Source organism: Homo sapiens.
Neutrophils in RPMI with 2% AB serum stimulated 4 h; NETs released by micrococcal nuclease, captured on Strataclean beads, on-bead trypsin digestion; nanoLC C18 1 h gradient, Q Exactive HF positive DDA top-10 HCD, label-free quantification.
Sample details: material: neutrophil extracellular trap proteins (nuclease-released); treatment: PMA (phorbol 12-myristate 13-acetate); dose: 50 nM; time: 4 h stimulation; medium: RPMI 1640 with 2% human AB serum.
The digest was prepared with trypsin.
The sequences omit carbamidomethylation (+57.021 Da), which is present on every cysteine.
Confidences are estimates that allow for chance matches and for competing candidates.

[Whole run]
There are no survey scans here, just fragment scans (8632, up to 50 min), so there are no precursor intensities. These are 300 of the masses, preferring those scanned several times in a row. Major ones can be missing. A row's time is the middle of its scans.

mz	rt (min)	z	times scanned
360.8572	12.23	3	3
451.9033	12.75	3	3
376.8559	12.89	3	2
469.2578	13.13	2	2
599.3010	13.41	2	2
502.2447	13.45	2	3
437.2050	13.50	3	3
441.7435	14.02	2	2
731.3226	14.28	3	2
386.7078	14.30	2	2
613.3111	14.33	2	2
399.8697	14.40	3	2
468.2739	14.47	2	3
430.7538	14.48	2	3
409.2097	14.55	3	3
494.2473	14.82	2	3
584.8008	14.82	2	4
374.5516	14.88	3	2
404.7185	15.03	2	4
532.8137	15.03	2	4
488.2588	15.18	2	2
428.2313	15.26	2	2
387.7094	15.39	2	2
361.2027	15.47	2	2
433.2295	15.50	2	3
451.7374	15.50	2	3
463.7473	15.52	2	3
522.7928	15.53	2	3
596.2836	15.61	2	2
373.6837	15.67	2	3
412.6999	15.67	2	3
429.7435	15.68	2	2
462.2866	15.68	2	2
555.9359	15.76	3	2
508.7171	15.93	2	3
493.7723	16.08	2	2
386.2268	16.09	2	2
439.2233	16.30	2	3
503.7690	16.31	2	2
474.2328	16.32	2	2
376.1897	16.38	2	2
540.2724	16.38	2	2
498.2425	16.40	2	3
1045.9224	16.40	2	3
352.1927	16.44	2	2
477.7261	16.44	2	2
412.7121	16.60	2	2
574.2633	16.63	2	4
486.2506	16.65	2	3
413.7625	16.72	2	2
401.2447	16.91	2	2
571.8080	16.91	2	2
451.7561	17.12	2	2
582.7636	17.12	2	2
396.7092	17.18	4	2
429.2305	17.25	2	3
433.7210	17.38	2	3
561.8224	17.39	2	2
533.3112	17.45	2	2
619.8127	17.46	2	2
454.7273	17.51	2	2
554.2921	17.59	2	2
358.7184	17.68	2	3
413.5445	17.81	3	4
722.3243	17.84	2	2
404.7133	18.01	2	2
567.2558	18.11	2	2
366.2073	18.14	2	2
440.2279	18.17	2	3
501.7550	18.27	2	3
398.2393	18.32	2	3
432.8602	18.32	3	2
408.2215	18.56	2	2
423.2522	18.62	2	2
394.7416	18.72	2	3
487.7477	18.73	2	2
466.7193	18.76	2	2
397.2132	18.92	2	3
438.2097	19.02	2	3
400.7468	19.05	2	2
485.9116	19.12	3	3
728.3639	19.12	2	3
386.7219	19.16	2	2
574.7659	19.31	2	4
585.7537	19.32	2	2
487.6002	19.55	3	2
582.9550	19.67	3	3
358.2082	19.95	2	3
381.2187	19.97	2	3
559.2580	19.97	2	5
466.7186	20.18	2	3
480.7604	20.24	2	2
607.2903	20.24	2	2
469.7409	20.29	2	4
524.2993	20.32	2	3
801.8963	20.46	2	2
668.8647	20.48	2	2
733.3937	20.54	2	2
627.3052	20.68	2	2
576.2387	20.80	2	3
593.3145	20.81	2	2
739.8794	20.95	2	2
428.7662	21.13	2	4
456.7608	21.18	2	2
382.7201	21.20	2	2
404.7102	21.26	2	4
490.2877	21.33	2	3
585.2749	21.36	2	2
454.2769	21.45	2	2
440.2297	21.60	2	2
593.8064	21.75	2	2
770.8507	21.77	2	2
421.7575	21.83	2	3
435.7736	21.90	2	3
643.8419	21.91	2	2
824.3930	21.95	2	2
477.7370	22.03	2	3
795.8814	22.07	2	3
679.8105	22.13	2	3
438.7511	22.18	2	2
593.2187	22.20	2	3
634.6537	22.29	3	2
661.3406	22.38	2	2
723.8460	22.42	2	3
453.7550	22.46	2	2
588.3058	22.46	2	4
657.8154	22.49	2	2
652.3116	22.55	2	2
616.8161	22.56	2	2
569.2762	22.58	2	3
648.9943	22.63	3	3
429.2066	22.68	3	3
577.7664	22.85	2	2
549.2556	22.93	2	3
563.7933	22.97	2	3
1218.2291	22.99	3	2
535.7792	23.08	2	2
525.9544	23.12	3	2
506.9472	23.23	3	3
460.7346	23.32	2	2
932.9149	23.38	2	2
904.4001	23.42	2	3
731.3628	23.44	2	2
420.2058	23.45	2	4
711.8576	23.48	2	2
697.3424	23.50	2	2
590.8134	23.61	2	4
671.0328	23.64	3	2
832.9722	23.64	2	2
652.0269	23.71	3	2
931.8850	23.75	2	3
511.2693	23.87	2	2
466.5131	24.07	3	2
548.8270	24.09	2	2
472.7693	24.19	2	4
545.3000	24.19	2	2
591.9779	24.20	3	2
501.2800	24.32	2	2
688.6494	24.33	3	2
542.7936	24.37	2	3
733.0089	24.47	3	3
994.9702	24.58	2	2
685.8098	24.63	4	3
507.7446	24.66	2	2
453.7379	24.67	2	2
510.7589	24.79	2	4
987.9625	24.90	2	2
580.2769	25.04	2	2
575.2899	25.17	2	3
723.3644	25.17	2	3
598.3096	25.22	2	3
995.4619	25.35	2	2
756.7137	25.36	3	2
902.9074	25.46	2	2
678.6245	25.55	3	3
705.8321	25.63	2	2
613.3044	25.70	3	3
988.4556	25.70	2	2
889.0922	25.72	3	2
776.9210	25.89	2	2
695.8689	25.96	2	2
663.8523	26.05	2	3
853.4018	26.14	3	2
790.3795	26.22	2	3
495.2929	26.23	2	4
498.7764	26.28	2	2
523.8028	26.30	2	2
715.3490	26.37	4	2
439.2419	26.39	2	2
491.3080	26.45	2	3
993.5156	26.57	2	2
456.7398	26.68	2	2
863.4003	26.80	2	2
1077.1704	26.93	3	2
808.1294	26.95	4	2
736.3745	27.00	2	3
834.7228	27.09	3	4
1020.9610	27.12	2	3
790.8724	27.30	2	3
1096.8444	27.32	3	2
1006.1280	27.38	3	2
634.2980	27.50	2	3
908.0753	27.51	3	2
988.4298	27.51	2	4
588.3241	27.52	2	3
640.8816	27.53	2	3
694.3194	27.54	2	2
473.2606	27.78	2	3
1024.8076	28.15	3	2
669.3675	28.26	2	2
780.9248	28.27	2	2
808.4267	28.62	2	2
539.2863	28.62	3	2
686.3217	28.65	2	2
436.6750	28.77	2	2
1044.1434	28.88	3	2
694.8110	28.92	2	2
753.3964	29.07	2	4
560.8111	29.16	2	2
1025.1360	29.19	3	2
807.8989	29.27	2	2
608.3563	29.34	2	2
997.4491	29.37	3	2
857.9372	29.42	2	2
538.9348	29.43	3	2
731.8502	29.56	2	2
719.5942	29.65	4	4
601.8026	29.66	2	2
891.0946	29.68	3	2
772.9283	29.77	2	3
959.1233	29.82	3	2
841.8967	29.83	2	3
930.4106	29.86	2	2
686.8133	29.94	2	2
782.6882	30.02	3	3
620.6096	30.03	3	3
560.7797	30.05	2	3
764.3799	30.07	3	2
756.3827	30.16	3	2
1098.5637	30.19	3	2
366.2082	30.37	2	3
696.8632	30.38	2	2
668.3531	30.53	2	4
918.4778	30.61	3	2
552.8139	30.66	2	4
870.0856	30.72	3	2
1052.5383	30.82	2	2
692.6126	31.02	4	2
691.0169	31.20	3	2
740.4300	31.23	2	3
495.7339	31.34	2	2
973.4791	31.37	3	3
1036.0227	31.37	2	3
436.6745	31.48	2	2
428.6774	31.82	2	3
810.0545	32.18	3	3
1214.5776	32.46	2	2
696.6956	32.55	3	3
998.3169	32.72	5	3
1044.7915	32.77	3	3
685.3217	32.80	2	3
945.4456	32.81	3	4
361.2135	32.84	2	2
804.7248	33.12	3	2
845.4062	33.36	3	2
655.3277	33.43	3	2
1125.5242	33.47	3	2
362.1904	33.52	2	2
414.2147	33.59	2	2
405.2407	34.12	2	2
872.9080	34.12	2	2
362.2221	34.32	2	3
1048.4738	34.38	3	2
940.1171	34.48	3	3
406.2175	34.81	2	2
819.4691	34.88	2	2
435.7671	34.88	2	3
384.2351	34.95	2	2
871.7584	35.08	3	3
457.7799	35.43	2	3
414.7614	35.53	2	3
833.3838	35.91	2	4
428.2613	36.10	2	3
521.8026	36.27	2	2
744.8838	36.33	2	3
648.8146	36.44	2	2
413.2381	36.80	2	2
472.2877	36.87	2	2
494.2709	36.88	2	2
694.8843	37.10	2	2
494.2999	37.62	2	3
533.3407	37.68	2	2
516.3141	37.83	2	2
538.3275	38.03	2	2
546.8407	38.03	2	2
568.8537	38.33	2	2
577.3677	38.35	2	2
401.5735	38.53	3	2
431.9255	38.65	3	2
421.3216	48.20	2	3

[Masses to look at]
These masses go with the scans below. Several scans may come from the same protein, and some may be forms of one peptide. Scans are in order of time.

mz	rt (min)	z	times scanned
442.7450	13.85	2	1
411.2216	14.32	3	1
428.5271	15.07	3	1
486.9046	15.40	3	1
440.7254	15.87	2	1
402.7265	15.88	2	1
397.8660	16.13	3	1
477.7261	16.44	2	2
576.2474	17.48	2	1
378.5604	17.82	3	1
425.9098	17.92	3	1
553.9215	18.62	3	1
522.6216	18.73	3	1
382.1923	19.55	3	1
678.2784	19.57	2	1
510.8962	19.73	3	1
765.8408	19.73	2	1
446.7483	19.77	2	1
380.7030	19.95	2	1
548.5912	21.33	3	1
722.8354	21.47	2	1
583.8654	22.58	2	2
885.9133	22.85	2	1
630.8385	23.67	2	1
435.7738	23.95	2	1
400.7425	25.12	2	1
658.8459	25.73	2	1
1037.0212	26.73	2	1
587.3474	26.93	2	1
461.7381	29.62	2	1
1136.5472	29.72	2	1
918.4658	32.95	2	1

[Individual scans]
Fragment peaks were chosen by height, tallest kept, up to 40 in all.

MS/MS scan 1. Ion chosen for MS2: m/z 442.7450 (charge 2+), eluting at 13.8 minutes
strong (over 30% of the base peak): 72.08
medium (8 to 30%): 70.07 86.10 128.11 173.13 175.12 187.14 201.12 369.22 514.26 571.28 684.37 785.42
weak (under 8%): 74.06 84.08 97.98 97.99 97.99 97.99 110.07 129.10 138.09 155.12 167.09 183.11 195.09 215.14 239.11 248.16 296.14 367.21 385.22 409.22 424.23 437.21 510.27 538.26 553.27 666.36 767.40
Leading candidate: VTLEGHTK
Match confidence: high, 99%
From: Coronin-1A (CORO1A, P31146)
Peaks accounted for:
  72.08 V immonium
  173.13 a2
  86.10 L/I immonium
  571.28 y5
  684.37 y6
  201.12 b2
  187.14 internal TL-CO
  785.42 y7
  110.07 H immonium
  74.06 T immonium
  183.11 b2-H2O
  553.27 y5-H2O
  84.08 K-NH3 immonium
  666.36 y6-H2O
  424.23 y4-H2O
  129.10 y1-H2O
  385.22 y3
  767.40 y7-H2O
  215.14 internal TL
  296.14 internal GHT
  248.16 y2
  195.09 internal GH
  437.21 internal LEGH
  367.21 y3-H2O
  239.11 internal HT
  167.09 internal GH-CO

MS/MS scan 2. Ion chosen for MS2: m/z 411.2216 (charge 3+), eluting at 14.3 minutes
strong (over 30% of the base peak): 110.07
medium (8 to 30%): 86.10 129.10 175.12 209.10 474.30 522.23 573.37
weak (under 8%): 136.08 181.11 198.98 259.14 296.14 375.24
Leading candidate: HASPEHVVVTR
Match confidence: high, 99%
From: Inter-alpha-trypsin inhibitor heavy chain H4 (ITIH4, Q14624)
Peaks accounted for:
  110.07 H immonium
  474.30 y4
  522.23 b5
  573.37 y5
  209.10 b2
  175.12 y1
  259.14 y2-NH3
  375.24 y3
  296.14 b3
  181.11 a2

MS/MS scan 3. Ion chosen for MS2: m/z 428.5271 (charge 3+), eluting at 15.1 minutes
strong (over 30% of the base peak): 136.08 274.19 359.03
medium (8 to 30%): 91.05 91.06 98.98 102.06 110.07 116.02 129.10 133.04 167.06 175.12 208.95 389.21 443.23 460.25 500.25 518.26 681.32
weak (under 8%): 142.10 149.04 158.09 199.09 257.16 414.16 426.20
Leading candidate: KADQCYEDVR
Match confidence: high, 99%
From: Coronin-1A (CORO1A, P31146)
Peaks accounted for:
  136.08 Y immonium
  274.19 y2
  175.12 y1
  389.21 y3
  518.26 y4
  133.04 C(cam) immonium
  500.25 y4-H2O
  681.32 y5
  102.06 E immonium
  443.23 b4
  426.20 b4-NH3
  257.16 y2-NH3
  158.09 y1-NH3

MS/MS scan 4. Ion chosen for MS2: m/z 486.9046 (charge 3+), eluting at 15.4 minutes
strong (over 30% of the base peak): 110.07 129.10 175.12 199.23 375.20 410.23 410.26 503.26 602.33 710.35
Leading candidate: ILHSGSDM[+15.9949]VQAER
Match confidence: fairly high, 90%
From: Complement C3 (C3, P01024)
Peaks accounted for:
  110.07 H immonium
  503.26 y4
  375.20 y3
  710.35 b7
  175.12 y1
  602.33 y5

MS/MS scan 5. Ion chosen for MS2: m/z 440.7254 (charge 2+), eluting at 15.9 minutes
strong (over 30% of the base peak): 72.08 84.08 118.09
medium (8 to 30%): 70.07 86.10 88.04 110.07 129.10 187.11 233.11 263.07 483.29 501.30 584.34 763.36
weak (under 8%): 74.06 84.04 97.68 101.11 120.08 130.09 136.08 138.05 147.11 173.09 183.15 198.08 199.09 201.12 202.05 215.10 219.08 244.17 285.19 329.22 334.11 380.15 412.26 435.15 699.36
Leading candidate: KTVTAM[+15.9949]DV
Match confidence: high, 98%
From: Histone H4 (H4C1, P62805)
Peaks accounted for:
  72.08 V immonium
  84.08 K-NH3 immonium
  118.09 y1
  501.30 b5
  233.11 y2
  263.07 internal M[+15.9949]D
  88.04 D immonium
  763.36 b7
  584.34 b6-CH4SO
  483.29 b5-H2O
  329.22 b3
  215.10 y2-H2O
  412.26 b4-H2O
  74.06 T immonium
  380.15 y3
  334.11 internal AM[+15.9949]D
  699.36 b7-CH4SO
  173.09 internal TA
  435.15 internal TAM[+15.9949]D
  101.11 a1
  201.12 internal TV
  219.08 internal AM[+15.9949]

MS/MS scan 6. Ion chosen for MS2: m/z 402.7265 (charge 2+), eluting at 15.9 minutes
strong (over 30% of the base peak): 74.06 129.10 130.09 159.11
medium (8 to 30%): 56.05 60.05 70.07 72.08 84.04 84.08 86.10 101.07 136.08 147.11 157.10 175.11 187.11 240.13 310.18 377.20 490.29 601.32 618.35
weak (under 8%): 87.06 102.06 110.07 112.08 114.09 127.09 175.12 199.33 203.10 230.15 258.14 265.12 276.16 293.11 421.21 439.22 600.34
Leading candidate: SVQLTEK
Match confidence: high, 99%
From: Complement C3 (C3, P01024)
Peaks accounted for:
  159.11 a2
  129.10 y1-H2O
  74.06 T immonium
  130.09 y1-NH3
  72.08 V immonium
  84.08 K-NH3 immonium
  86.10 L/I immonium
  187.11 b2
  84.04 E-H2O immonium
  101.07 Q immonium
  147.11 y1
  601.32 y5-NH3
  377.20 y3
  618.35 y5
  60.05 a1
  490.29 y4
  258.14 y2-H2O
  600.34 y5-H2O
  102.06 E immonium
  276.16 y2

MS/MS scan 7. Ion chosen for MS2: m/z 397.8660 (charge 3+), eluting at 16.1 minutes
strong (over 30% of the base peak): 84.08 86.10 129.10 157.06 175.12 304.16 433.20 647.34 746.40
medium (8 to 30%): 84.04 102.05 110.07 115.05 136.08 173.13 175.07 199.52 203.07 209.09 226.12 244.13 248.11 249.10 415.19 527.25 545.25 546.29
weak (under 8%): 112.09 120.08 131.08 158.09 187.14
Leading candidate: SDDKVTLEER
Match confidence: high, 99%
From: Complement C3 (C3, P01024)
Peaks accounted for:
  86.10 L/I immonium
  84.08 K-NH3 immonium
  647.34 y5
  433.20 y3
  304.16 y2
  746.40 y6
  175.12 y1
  546.29 y4
  175.07 a2
  84.04 E-H2O immonium
  244.13 internal DK
  527.25 b5-H2O
  203.07 b2
  102.05 E immonium
  415.19 y3-H2O
  545.25 b5
  158.09 y1-NH3
  112.09 R-NH3 immonium

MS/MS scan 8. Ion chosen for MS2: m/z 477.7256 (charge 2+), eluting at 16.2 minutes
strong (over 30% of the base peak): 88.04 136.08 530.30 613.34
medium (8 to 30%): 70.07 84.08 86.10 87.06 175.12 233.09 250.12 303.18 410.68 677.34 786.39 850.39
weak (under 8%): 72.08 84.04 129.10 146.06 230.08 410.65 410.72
Leading candidate: NYM[+15.9949]NLQR
Match confidence: high, 99%
From: Complement C3 (C3, P01024)
Peaks accounted for:
  530.30 y4
  136.08 Y immonium
  613.34 y5-CH4SO
  250.12 a2
  87.06 a1
  677.34 y5
  86.10 L/I immonium
  175.12 y1
  303.18 y2
  84.04 Q-NH3 immonium

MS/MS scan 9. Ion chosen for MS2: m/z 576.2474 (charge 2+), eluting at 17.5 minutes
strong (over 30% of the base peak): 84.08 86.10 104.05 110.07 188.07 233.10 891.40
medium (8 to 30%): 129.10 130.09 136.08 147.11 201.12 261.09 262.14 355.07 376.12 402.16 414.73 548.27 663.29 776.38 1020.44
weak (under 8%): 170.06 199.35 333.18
Leading candidate: MEDLDTNADK
Match confidence: high, 99%
From: Protein S100-A9 (S100A9, P06702)
Peaks accounted for:
  104.05 M immonium
  233.10 a2
  86.10 L/I immonium
  891.40 y8
  84.08 K-NH3 immonium
  548.27 y5
  129.10 y1-H2O
  663.29 y6
  261.09 b2
  147.11 y1
  776.38 y7
  376.12 b3
  262.14 y2
  130.09 y1-NH3
  1020.44 y9
  402.16 internal DTNA
  333.18 y3

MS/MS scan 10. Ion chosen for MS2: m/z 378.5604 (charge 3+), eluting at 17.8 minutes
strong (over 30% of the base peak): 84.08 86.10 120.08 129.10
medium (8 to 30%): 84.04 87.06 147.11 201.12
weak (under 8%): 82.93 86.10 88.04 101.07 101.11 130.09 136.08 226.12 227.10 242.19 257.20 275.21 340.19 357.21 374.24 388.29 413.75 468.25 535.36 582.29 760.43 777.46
Leading candidate: KDLQNFLKK
Match confidence: high, 99%
From: Protein S100-A9 (S100A9, P06702)
Peaks accounted for:
  84.08 K-NH3 immonium
  120.08 F immonium
  129.10 y1-H2O
  86.10 L/I immonium
  84.04 Q-NH3 immonium
  87.06 N immonium
  147.11 y1
  275.21 y2
  130.09 y1-NH3
  101.07 Q immonium
  388.29 y3
  357.21 b3
  535.36 y4
  227.10 b2-NH3
  88.04 D immonium
  468.25 b4-NH3
  760.43 y6-NH3
  340.19 b3-NH3
  101.11 a1
  777.46 y6
  582.29 b5-NH3
  257.20 y2-H2O
  226.12 b2-H2O

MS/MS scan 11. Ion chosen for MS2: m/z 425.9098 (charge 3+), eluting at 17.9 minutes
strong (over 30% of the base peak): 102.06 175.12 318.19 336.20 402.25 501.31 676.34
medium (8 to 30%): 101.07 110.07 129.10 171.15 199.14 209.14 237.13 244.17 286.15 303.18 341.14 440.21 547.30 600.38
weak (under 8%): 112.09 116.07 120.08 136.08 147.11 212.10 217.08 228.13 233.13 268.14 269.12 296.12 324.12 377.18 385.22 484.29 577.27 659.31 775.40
Leading candidate: HVVPNEVVVQR
Match confidence: high, 99%
From: Gelsolin (GSN, P06396)
Peaks accounted for:
  501.31 y4
  336.20 b3
  318.19 b3-H2O
  402.25 y3
  102.06 E immonium
  676.34 b6
  175.12 y1
  237.13 b2
  110.07 H immonium
  547.30 b5
  303.18 y2
  600.38 y5
  171.15 internal VV-CO
  286.15 y2-NH3
  209.14 a2
  341.14 internal PNE
  199.14 internal VV
  101.07 Q immonium
  440.21 internal VPNE
  212.10 internal PN
  228.13 internal VQ
  659.31 b6-NH3
  385.22 y3-NH3
  775.40 b7
  484.29 y4-NH3
  112.09 R-NH3 immonium

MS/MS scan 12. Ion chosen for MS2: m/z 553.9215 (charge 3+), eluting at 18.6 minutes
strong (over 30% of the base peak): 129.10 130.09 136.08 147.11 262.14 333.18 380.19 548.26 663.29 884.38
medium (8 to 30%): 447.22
Compared with scan 9, the neutral mass is about 508.26 Da heavier. Shared peaks include scan 9's y1, y2, y3, y5 and y6. Shifted by that mass: scan 9's b3 to 884.38 (b7 here).
Leading candidate: IEHIM[+15.9949]EDLDTNADK
Match confidence: high, 99%
From: Protein S100-A9 (S100A9, P06702)
Peaks accounted for:
  663.29 y6
  380.19 b3
  548.26 y5
  129.10 y1-H2O
  262.14 y2
  147.11 y1
  884.38 b7
  130.09 y1-NH3
  333.18 y3
  447.22 y4

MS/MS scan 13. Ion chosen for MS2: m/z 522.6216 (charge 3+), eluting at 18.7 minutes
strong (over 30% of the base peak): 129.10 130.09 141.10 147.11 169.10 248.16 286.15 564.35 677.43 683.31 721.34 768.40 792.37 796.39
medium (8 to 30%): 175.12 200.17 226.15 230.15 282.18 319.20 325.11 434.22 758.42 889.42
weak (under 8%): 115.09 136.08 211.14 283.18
Leading candidate: LGPKPALPAGTEDTAK
Match confidence: fairly high, 90%
From: Gelsolin (GSN, P06396)
Peaks accounted for:
  129.10 y1-H2O
  677.43 b7
  147.11 y1
  564.35 b6
  130.09 y1-NH3
  721.34 y7
  792.37 y8
  889.42 y9
  319.20 y3
  282.18 internal PAL
  434.22 y4
  283.18 internal GPK

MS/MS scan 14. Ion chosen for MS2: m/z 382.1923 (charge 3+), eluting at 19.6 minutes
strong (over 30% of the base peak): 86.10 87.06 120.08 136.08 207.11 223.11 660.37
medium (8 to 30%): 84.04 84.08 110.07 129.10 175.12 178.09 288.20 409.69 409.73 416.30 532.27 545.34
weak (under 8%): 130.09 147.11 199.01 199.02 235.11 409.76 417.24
Leading candidate: no confident match

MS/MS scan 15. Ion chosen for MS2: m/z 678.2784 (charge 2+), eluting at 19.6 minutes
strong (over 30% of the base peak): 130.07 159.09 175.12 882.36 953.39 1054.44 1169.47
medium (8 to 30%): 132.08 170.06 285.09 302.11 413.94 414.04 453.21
Leading candidate: WDTAGQEDYDR
Match confidence: high, 99%
From: Ras-related C3 botulinum toxin substrate 2 (RAC2, P15153) (or a close relative)
Peaks accounted for:
  159.09 W immonium
  882.36 y7
  1054.44 y9
  175.12 y1
  1169.47 y10
  953.39 y8
  453.21 y3
  302.11 b2

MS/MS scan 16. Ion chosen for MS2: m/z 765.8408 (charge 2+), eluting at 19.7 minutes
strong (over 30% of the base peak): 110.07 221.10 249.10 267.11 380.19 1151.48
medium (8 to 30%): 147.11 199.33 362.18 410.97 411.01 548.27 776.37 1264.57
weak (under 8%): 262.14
Compared with scan 9, the neutral mass is about 379.19 Da heavier. Shared peaks include that scan's y1, y2, y5 and y7.
Leading candidate: EHIMEDLDTNADK
Match confidence: high, 99%
From: Protein S100-A9 (S100A9, P06702)
Peaks accounted for:
  267.11 b2
  249.10 b2-H2O
  380.19 b3
  1151.48 y10
  110.07 H immonium
  1264.57 y11
  548.27 y5
  362.18 b3-H2O
  776.37 y7
  147.11 y1
  262.14 y2

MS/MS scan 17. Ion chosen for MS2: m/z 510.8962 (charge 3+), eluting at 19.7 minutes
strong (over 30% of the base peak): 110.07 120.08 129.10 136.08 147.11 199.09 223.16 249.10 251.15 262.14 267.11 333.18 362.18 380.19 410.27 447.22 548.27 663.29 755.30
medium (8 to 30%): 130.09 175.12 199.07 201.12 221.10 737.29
The same neutral mass as scan 16, at another charge and at about the same time. The peaks in common include scan 16's b2, b3, y1, y2 and y5.
Leading candidate: EHIMEDLDTNADK
Match confidence: high, 99%
From: Protein S100-A9 (S100A9, P06702)
Peaks accounted for:
  110.07 H immonium
  251.15 internal HI
  380.19 b3
  663.29 y6
  267.11 b2
  129.10 y1-H2O
  249.10 b2-H2O
  362.18 b3-H2O
  548.27 y5
  755.30 b6
  223.16 internal HI-CO
  447.22 y4
  333.18 y3
  262.14 y2
  147.11 y1
  737.29 b6-H2O
  130.09 y1-NH3

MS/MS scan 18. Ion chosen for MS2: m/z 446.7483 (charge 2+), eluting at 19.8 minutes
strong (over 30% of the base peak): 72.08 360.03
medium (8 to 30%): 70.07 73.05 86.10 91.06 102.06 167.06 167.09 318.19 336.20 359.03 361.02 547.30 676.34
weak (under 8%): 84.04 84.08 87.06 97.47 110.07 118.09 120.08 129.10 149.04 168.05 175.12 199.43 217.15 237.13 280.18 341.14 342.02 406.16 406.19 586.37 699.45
Against scan 11, this peptide measures about 383.23 Da lighter. Recurring here: that scan's b2, b3, b5 and b6. Moved by the same mass: that scan's y4 to 118.09 (y1 here), y5 to 217.15 (y2 here).
Leading candidate: HVVPNEVV
Match confidence: high, 98%
From: Gelsolin (GSN, P06396)
Peaks accounted for:
  72.08 V immonium
  336.20 b3
  318.19 b3-H2O
  102.06 E immonium
  676.34 b6
  547.30 b5
  70.07 P immonium
  118.09 y1
  237.13 b2
  84.04 E-H2O immonium
  110.07 H immonium
  87.06 N immonium
  341.14 internal PNE
  217.15 y2

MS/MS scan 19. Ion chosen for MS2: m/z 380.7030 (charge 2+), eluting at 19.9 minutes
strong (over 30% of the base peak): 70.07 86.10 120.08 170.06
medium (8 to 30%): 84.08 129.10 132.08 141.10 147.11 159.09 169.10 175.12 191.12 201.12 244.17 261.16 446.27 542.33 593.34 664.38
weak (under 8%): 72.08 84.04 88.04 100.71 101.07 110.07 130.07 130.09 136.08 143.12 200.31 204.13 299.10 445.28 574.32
Leading candidate: WEALGGK
Match confidence: fairly high, 90%
From: Gelsolin (GSN, P06396)
Peaks accounted for:
  86.10 L/I immonium
  129.10 y1-H2O
  159.09 W immonium
  84.08 K-NH3 immonium
  261.16 y3
  147.11 y1
  84.04 E-H2O immonium
  445.28 y5
  574.32 y6
  130.09 y1-NH3
  204.13 y2

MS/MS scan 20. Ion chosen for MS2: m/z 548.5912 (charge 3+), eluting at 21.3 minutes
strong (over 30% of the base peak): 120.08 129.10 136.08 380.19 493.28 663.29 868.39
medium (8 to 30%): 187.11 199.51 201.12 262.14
Compared with scan 12, the neutral mass is about 15.99 Da lighter. Shared peaks include scan 12's b3, y2 and y6. Shifted by that mass: that scan's b7 to 868.39.
Leading candidate: IEHIMEDLDTNADK
Match confidence: fairly high, 90%
From: Protein S100-A9 (S100A9, P06702)
Peaks accounted for:
  380.19 b3
  663.29 y6
  129.10 y1-H2O
  868.39 b7
  493.28 b4
  262.14 y2

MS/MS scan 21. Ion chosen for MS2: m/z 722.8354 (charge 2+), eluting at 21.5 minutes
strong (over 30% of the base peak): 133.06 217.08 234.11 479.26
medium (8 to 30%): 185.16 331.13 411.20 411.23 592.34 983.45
Leading candidate: VIEHIM[+15.9949]EDLDTN
Match confidence: fairly high, 90%
From: Protein S100-A9 (S100A9, P06702)
Peaks accounted for:
  133.06 y1
  217.08 y2-NH3
  234.11 y2
  479.26 b4
  983.45 b8
  592.34 b5
  185.16 a2
  331.13 y3-H2O

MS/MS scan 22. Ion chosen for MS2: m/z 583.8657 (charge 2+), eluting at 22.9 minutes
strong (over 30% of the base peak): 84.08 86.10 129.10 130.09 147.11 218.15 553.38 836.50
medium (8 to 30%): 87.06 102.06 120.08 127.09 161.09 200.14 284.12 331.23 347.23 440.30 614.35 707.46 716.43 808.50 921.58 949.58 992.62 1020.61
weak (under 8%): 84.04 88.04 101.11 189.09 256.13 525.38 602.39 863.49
Leading candidate: unidentified

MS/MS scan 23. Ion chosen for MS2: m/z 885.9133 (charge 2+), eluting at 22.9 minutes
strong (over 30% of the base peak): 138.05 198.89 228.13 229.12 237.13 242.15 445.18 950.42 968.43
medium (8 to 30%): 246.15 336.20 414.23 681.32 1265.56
Leading candidate: VHVSEEGTEPEAM[+15.9949]LQV
Match confidence: fairly high, 90%
From: Gelsolin (GSN, P06396)
Peaks accounted for:
  968.43 b9
  228.13 y2-H2O
  237.13 b2
  950.42 b9-H2O
  229.12 y2-NH3
  242.15 internal LQ
  445.18 internal PEAM[+15.9949]
  1265.56 b12
  336.20 b3
  681.32 b6
  246.15 y2

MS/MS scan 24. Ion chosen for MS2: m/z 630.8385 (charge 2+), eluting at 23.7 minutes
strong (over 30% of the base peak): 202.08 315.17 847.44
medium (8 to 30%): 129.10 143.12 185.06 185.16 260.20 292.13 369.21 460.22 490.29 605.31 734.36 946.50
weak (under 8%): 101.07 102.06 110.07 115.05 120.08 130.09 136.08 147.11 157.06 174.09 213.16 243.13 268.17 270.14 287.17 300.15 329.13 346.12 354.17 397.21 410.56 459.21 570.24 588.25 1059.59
Leading candidate: SNLVIEDTELK
Match confidence: high, 99%
From: Adenylyl cyclase-associated protein 1 (CAP1, Q01518)
Peaks accounted for:
  202.08 b2
  847.44 y7
  315.17 b3
  946.50 y8
  734.36 y6
  490.29 y4
  129.10 y1-H2O
  185.16 internal LV-CO
  185.06 b2-NH3
  260.20 y2
  605.31 y5
  1059.59 y9
  147.11 y1
  243.13 internal IE
  346.12 internal EDT
  459.21 internal IEDT
  174.09 a2
  213.16 internal LV
  287.17 a3
  102.06 E immonium
  130.09 y1-NH3
  397.21 b4-NH3

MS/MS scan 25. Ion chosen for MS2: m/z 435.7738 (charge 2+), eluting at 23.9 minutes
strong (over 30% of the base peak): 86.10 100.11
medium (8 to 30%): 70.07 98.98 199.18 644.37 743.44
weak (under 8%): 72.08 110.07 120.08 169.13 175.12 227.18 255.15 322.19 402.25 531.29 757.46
Leading candidate: ILLENLR
Match confidence: high, 98%
From: Phosphoglycerate kinase 1 (PGK1, P00558) (or a close relative)
Peaks accounted for:
  86.10 L/I immonium
  644.37 y5
  199.18 a2
  531.29 y4
  402.25 y3
  757.46 y6
  175.12 y1
  227.18 b2

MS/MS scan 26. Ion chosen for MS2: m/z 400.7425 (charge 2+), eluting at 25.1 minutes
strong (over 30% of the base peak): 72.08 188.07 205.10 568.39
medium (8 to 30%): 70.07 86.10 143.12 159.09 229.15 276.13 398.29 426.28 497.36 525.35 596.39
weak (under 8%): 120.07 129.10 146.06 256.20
Leading candidate: RVGIVAW
Match confidence: fairly high, 95%
From: Coronin-1A (CORO1A, P31146) (or a close relative)
Peaks accounted for:
  205.10 y1
  568.39 a6
  72.08 V immonium
  86.10 L/I immonium
  525.35 b5
  497.36 a5
  596.39 b6
  159.09 W immonium
  426.28 b4
  398.29 a4
  276.13 y2

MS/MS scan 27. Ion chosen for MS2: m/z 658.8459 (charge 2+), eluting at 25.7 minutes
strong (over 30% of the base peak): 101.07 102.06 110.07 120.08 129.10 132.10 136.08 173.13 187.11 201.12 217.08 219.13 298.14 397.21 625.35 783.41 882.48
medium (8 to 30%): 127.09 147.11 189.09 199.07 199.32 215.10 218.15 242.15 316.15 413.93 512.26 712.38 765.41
Leading candidate: LFNHLSAVSESI
Match confidence: high, 99%
From: Adenylyl cyclase-associated protein 1 (CAP1, Q01518)
Peaks accounted for:
  219.13 y2
  187.11 internal VS
  132.10 y1
  102.06 E immonium
  882.48 b8
  120.08 F immonium
  298.14 internal VSE-H2O
  201.12 y2-H2O
  217.08 internal SE
  110.07 H immonium
  783.41 b7
  625.35 b5
  189.09 internal SE-CO
  199.07 internal SE-H2O
  512.26 b4
  712.38 b6
  765.41 b7-H2O
  316.15 internal VSE

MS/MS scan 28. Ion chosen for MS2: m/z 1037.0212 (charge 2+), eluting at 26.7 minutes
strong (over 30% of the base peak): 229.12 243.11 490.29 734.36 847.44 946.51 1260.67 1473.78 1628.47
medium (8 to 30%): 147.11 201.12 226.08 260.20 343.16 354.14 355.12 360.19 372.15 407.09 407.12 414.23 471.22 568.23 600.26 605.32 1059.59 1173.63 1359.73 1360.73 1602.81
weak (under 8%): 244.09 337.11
Against scan 24, the neutral mass is about 812.37 Da heavier. Recurring here: that scan's y1, y2, y4, y5, y6, y7, y8 and y9.
Leading candidate: VENQENVSNLVIEDTELK
Match confidence: high, 99%
From: Adenylyl cyclase-associated protein 1 (CAP1, Q01518)
Peaks accounted for:
  1260.67 y11
  847.44 y7
  734.36 y6
  243.11 internal NQ
  229.12 b2
  490.29 y4
  946.51 y8
  1473.78 y13
  226.08 internal EN-H2O
  471.22 b4
  1360.73 y12 13C
  605.32 y5
  260.20 y2
  372.15 internal ENQ
  201.12 a2
  343.16 b3
  147.11 y1
  1173.63 y10
  1359.73 y12
  354.14 internal ENQ-H2O
  600.26 b5
  1602.81 y14
  1059.59 y9
  414.23 internal VSNL
  244.09 internal EN

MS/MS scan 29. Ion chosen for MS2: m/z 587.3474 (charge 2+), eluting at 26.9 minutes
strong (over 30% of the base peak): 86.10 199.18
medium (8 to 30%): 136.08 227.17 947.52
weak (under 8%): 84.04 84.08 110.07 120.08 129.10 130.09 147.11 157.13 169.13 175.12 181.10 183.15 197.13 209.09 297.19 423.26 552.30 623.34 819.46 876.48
Leading candidate: LLAGPVAEYLK
Match confidence: high, 99%
From: Adenylyl cyclase-associated protein 1 (CAP1, Q01518)
Peaks accounted for:
  86.10 L/I immonium
  199.18 a2
  227.17 b2
  947.52 y9
  136.08 Y immonium
  169.13 internal PV-CO
  876.48 y8
  197.13 internal PV
  623.34 y5
  147.11 y1
  819.46 y7
  129.10 y1-H2O
  423.26 y3
  130.09 y1-NH3
  84.08 K-NH3 immonium
  552.30 y4
  84.04 E-H2O immonium

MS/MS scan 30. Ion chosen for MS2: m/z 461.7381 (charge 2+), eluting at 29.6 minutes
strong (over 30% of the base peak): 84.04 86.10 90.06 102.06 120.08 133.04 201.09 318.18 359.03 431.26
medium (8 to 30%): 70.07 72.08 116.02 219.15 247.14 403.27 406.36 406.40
Leading candidate: FVALICEA
Match confidence: high, 98%
From: Coronin-1A (CORO1A, P31146)
Peaks accounted for:
  86.10 L/I immonium
  102.06 E immonium
  120.08 F immonium
  133.04 C(cam) immonium
  318.18 b3
  90.06 y1
  84.04 E-H2O immonium
  201.09 y2-H2O
  431.26 b4
  219.15 a2
  72.08 V immonium
  247.14 b2
  403.27 a4

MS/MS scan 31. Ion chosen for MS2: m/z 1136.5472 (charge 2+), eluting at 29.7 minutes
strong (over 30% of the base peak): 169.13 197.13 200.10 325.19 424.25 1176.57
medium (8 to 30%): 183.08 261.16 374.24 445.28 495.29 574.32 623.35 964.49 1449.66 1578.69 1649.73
Against scan 19, the neutral mass is about 1511.69 Da heavier. The peaks in common include scan 19's y3, y5 and y6.
Leading candidate: AQPVQVAEGSEPDGFWEALGGK
Match confidence: fairly high, 90%
From: Gelsolin (GSN, P06396)
Peaks accounted for:
  325.19 internal QPV
  1176.57 y11
  169.13 internal PV-CO
  200.10 b2
  197.13 internal PV
  424.25 internal PVQV
  261.16 y3
  1449.66 y14
  1649.73 y16
  574.32 y6
  964.49 y9
  495.29 internal PVQVA
  1578.69 y15
  445.28 y5
  623.35 b6
  374.24 y4
  183.08 b2-NH3

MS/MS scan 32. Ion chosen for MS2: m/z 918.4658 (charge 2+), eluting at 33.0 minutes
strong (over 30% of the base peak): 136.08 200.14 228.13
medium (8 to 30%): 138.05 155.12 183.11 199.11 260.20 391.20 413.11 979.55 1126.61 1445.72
Leading candidate: NLYGDFFTGDAYVILK
Match confidence: fairly high, 90%
From: Gelsolin (GSN, P06396)
Peaks accounted for:
  200.14 a2
  136.08 Y immonium
  228.13 b2
  391.20 b3
  979.55 y9
  1126.61 y10
  1445.72 y13
  260.20 y2

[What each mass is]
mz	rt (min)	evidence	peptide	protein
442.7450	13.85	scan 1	VTLEGHTK	CORO1A
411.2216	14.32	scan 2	HASPEHVVVTR	ITIH4
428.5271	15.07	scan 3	KADQCYEDVR	CORO1A
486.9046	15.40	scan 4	ILHSGSDM[+15.9949]VQAER	C3
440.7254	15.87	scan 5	KTVTAM[+15.9949]DV	H4C1
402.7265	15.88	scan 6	SVQLTEK	C3
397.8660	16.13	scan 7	SDDKVTLEER	C3
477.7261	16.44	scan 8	NYM[+15.9949]NLQR	C3
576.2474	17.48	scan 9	MEDLDTNADK	S100A9
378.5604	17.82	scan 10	KDLQNFLKK	S100A9
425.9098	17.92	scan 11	HVVPNEVVVQR	GSN
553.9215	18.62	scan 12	IEHIM[+15.9949]EDLDTNADK	S100A9
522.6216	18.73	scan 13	LGPKPALPAGTEDTAK	GSN
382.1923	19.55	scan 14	not assigned	-
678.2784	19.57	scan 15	WDTAGQEDYDR	RAC2 (or a close relative)
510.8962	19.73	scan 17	EHIMEDLDTNADK	S100A9
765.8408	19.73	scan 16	EHIMEDLDTNADK	S100A9
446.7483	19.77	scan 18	HVVPNEVV	GSN
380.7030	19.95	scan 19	WEALGGK	GSN
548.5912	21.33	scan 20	IEHIMEDLDTNADK	S100A9
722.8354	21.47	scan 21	VIEHIM[+15.9949]EDLDTN	S100A9
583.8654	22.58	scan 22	not assigned	-
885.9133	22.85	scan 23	VHVSEEGTEPEAM[+15.9949]LQV	GSN
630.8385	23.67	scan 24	SNLVIEDTELK	CAP1
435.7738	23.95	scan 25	ILLENLR	PGK1 (or a close relative)
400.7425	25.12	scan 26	RVGIVAW	CORO1A (or a close relative)
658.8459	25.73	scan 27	LFNHLSAVSESI	CAP1
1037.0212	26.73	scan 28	VENQENVSNLVIEDTELK	CAP1
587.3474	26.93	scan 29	LLAGPVAEYLK	CAP1
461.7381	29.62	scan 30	FVALICEA	CORO1A
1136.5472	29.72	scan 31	AQPVQVAEGSEPDGFWEALGGK	GSN
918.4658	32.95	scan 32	NLYGDFFTGDAYVILK	GSN

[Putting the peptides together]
- Scans 1, 3, 26 and 30: 4 peptides of Coronin-1A (CORO1A, P31146). These scans cover residues 20-29, 46-53 and 125-139 of its 461 residues. 1 of the peptides could also come from a close relative.
- Scans 4, 6, 7 and 8: 4 peptides of Complement C3 (C3, P01024). These scans cover residues 331-343, 672-678, 1179-1185 and 1523-1532 of its 1663 residues.
- Scans 9, 10, 12, 16, 17, 20 and 21: 5 peptides of Protein S100-A9 (S100A9, P06702). These scans cover residues 43-51 and 58-72 of its 114 residues.
- Scans 11, 13, 18, 19, 23, 31 and 32: 7 peptides of Gelsolin (GSN, P06396). These scans cover residues 84-99, 178-188, 258-289 and 627-648 of its 782 residues.
- Scans 24, 27, 28 and 29: 4 peptides of Adenylyl cyclase-associated protein 1 (CAP1, Q01518). These scans cover residues 50-60, 127-138 and 331-348 of its 475 residues.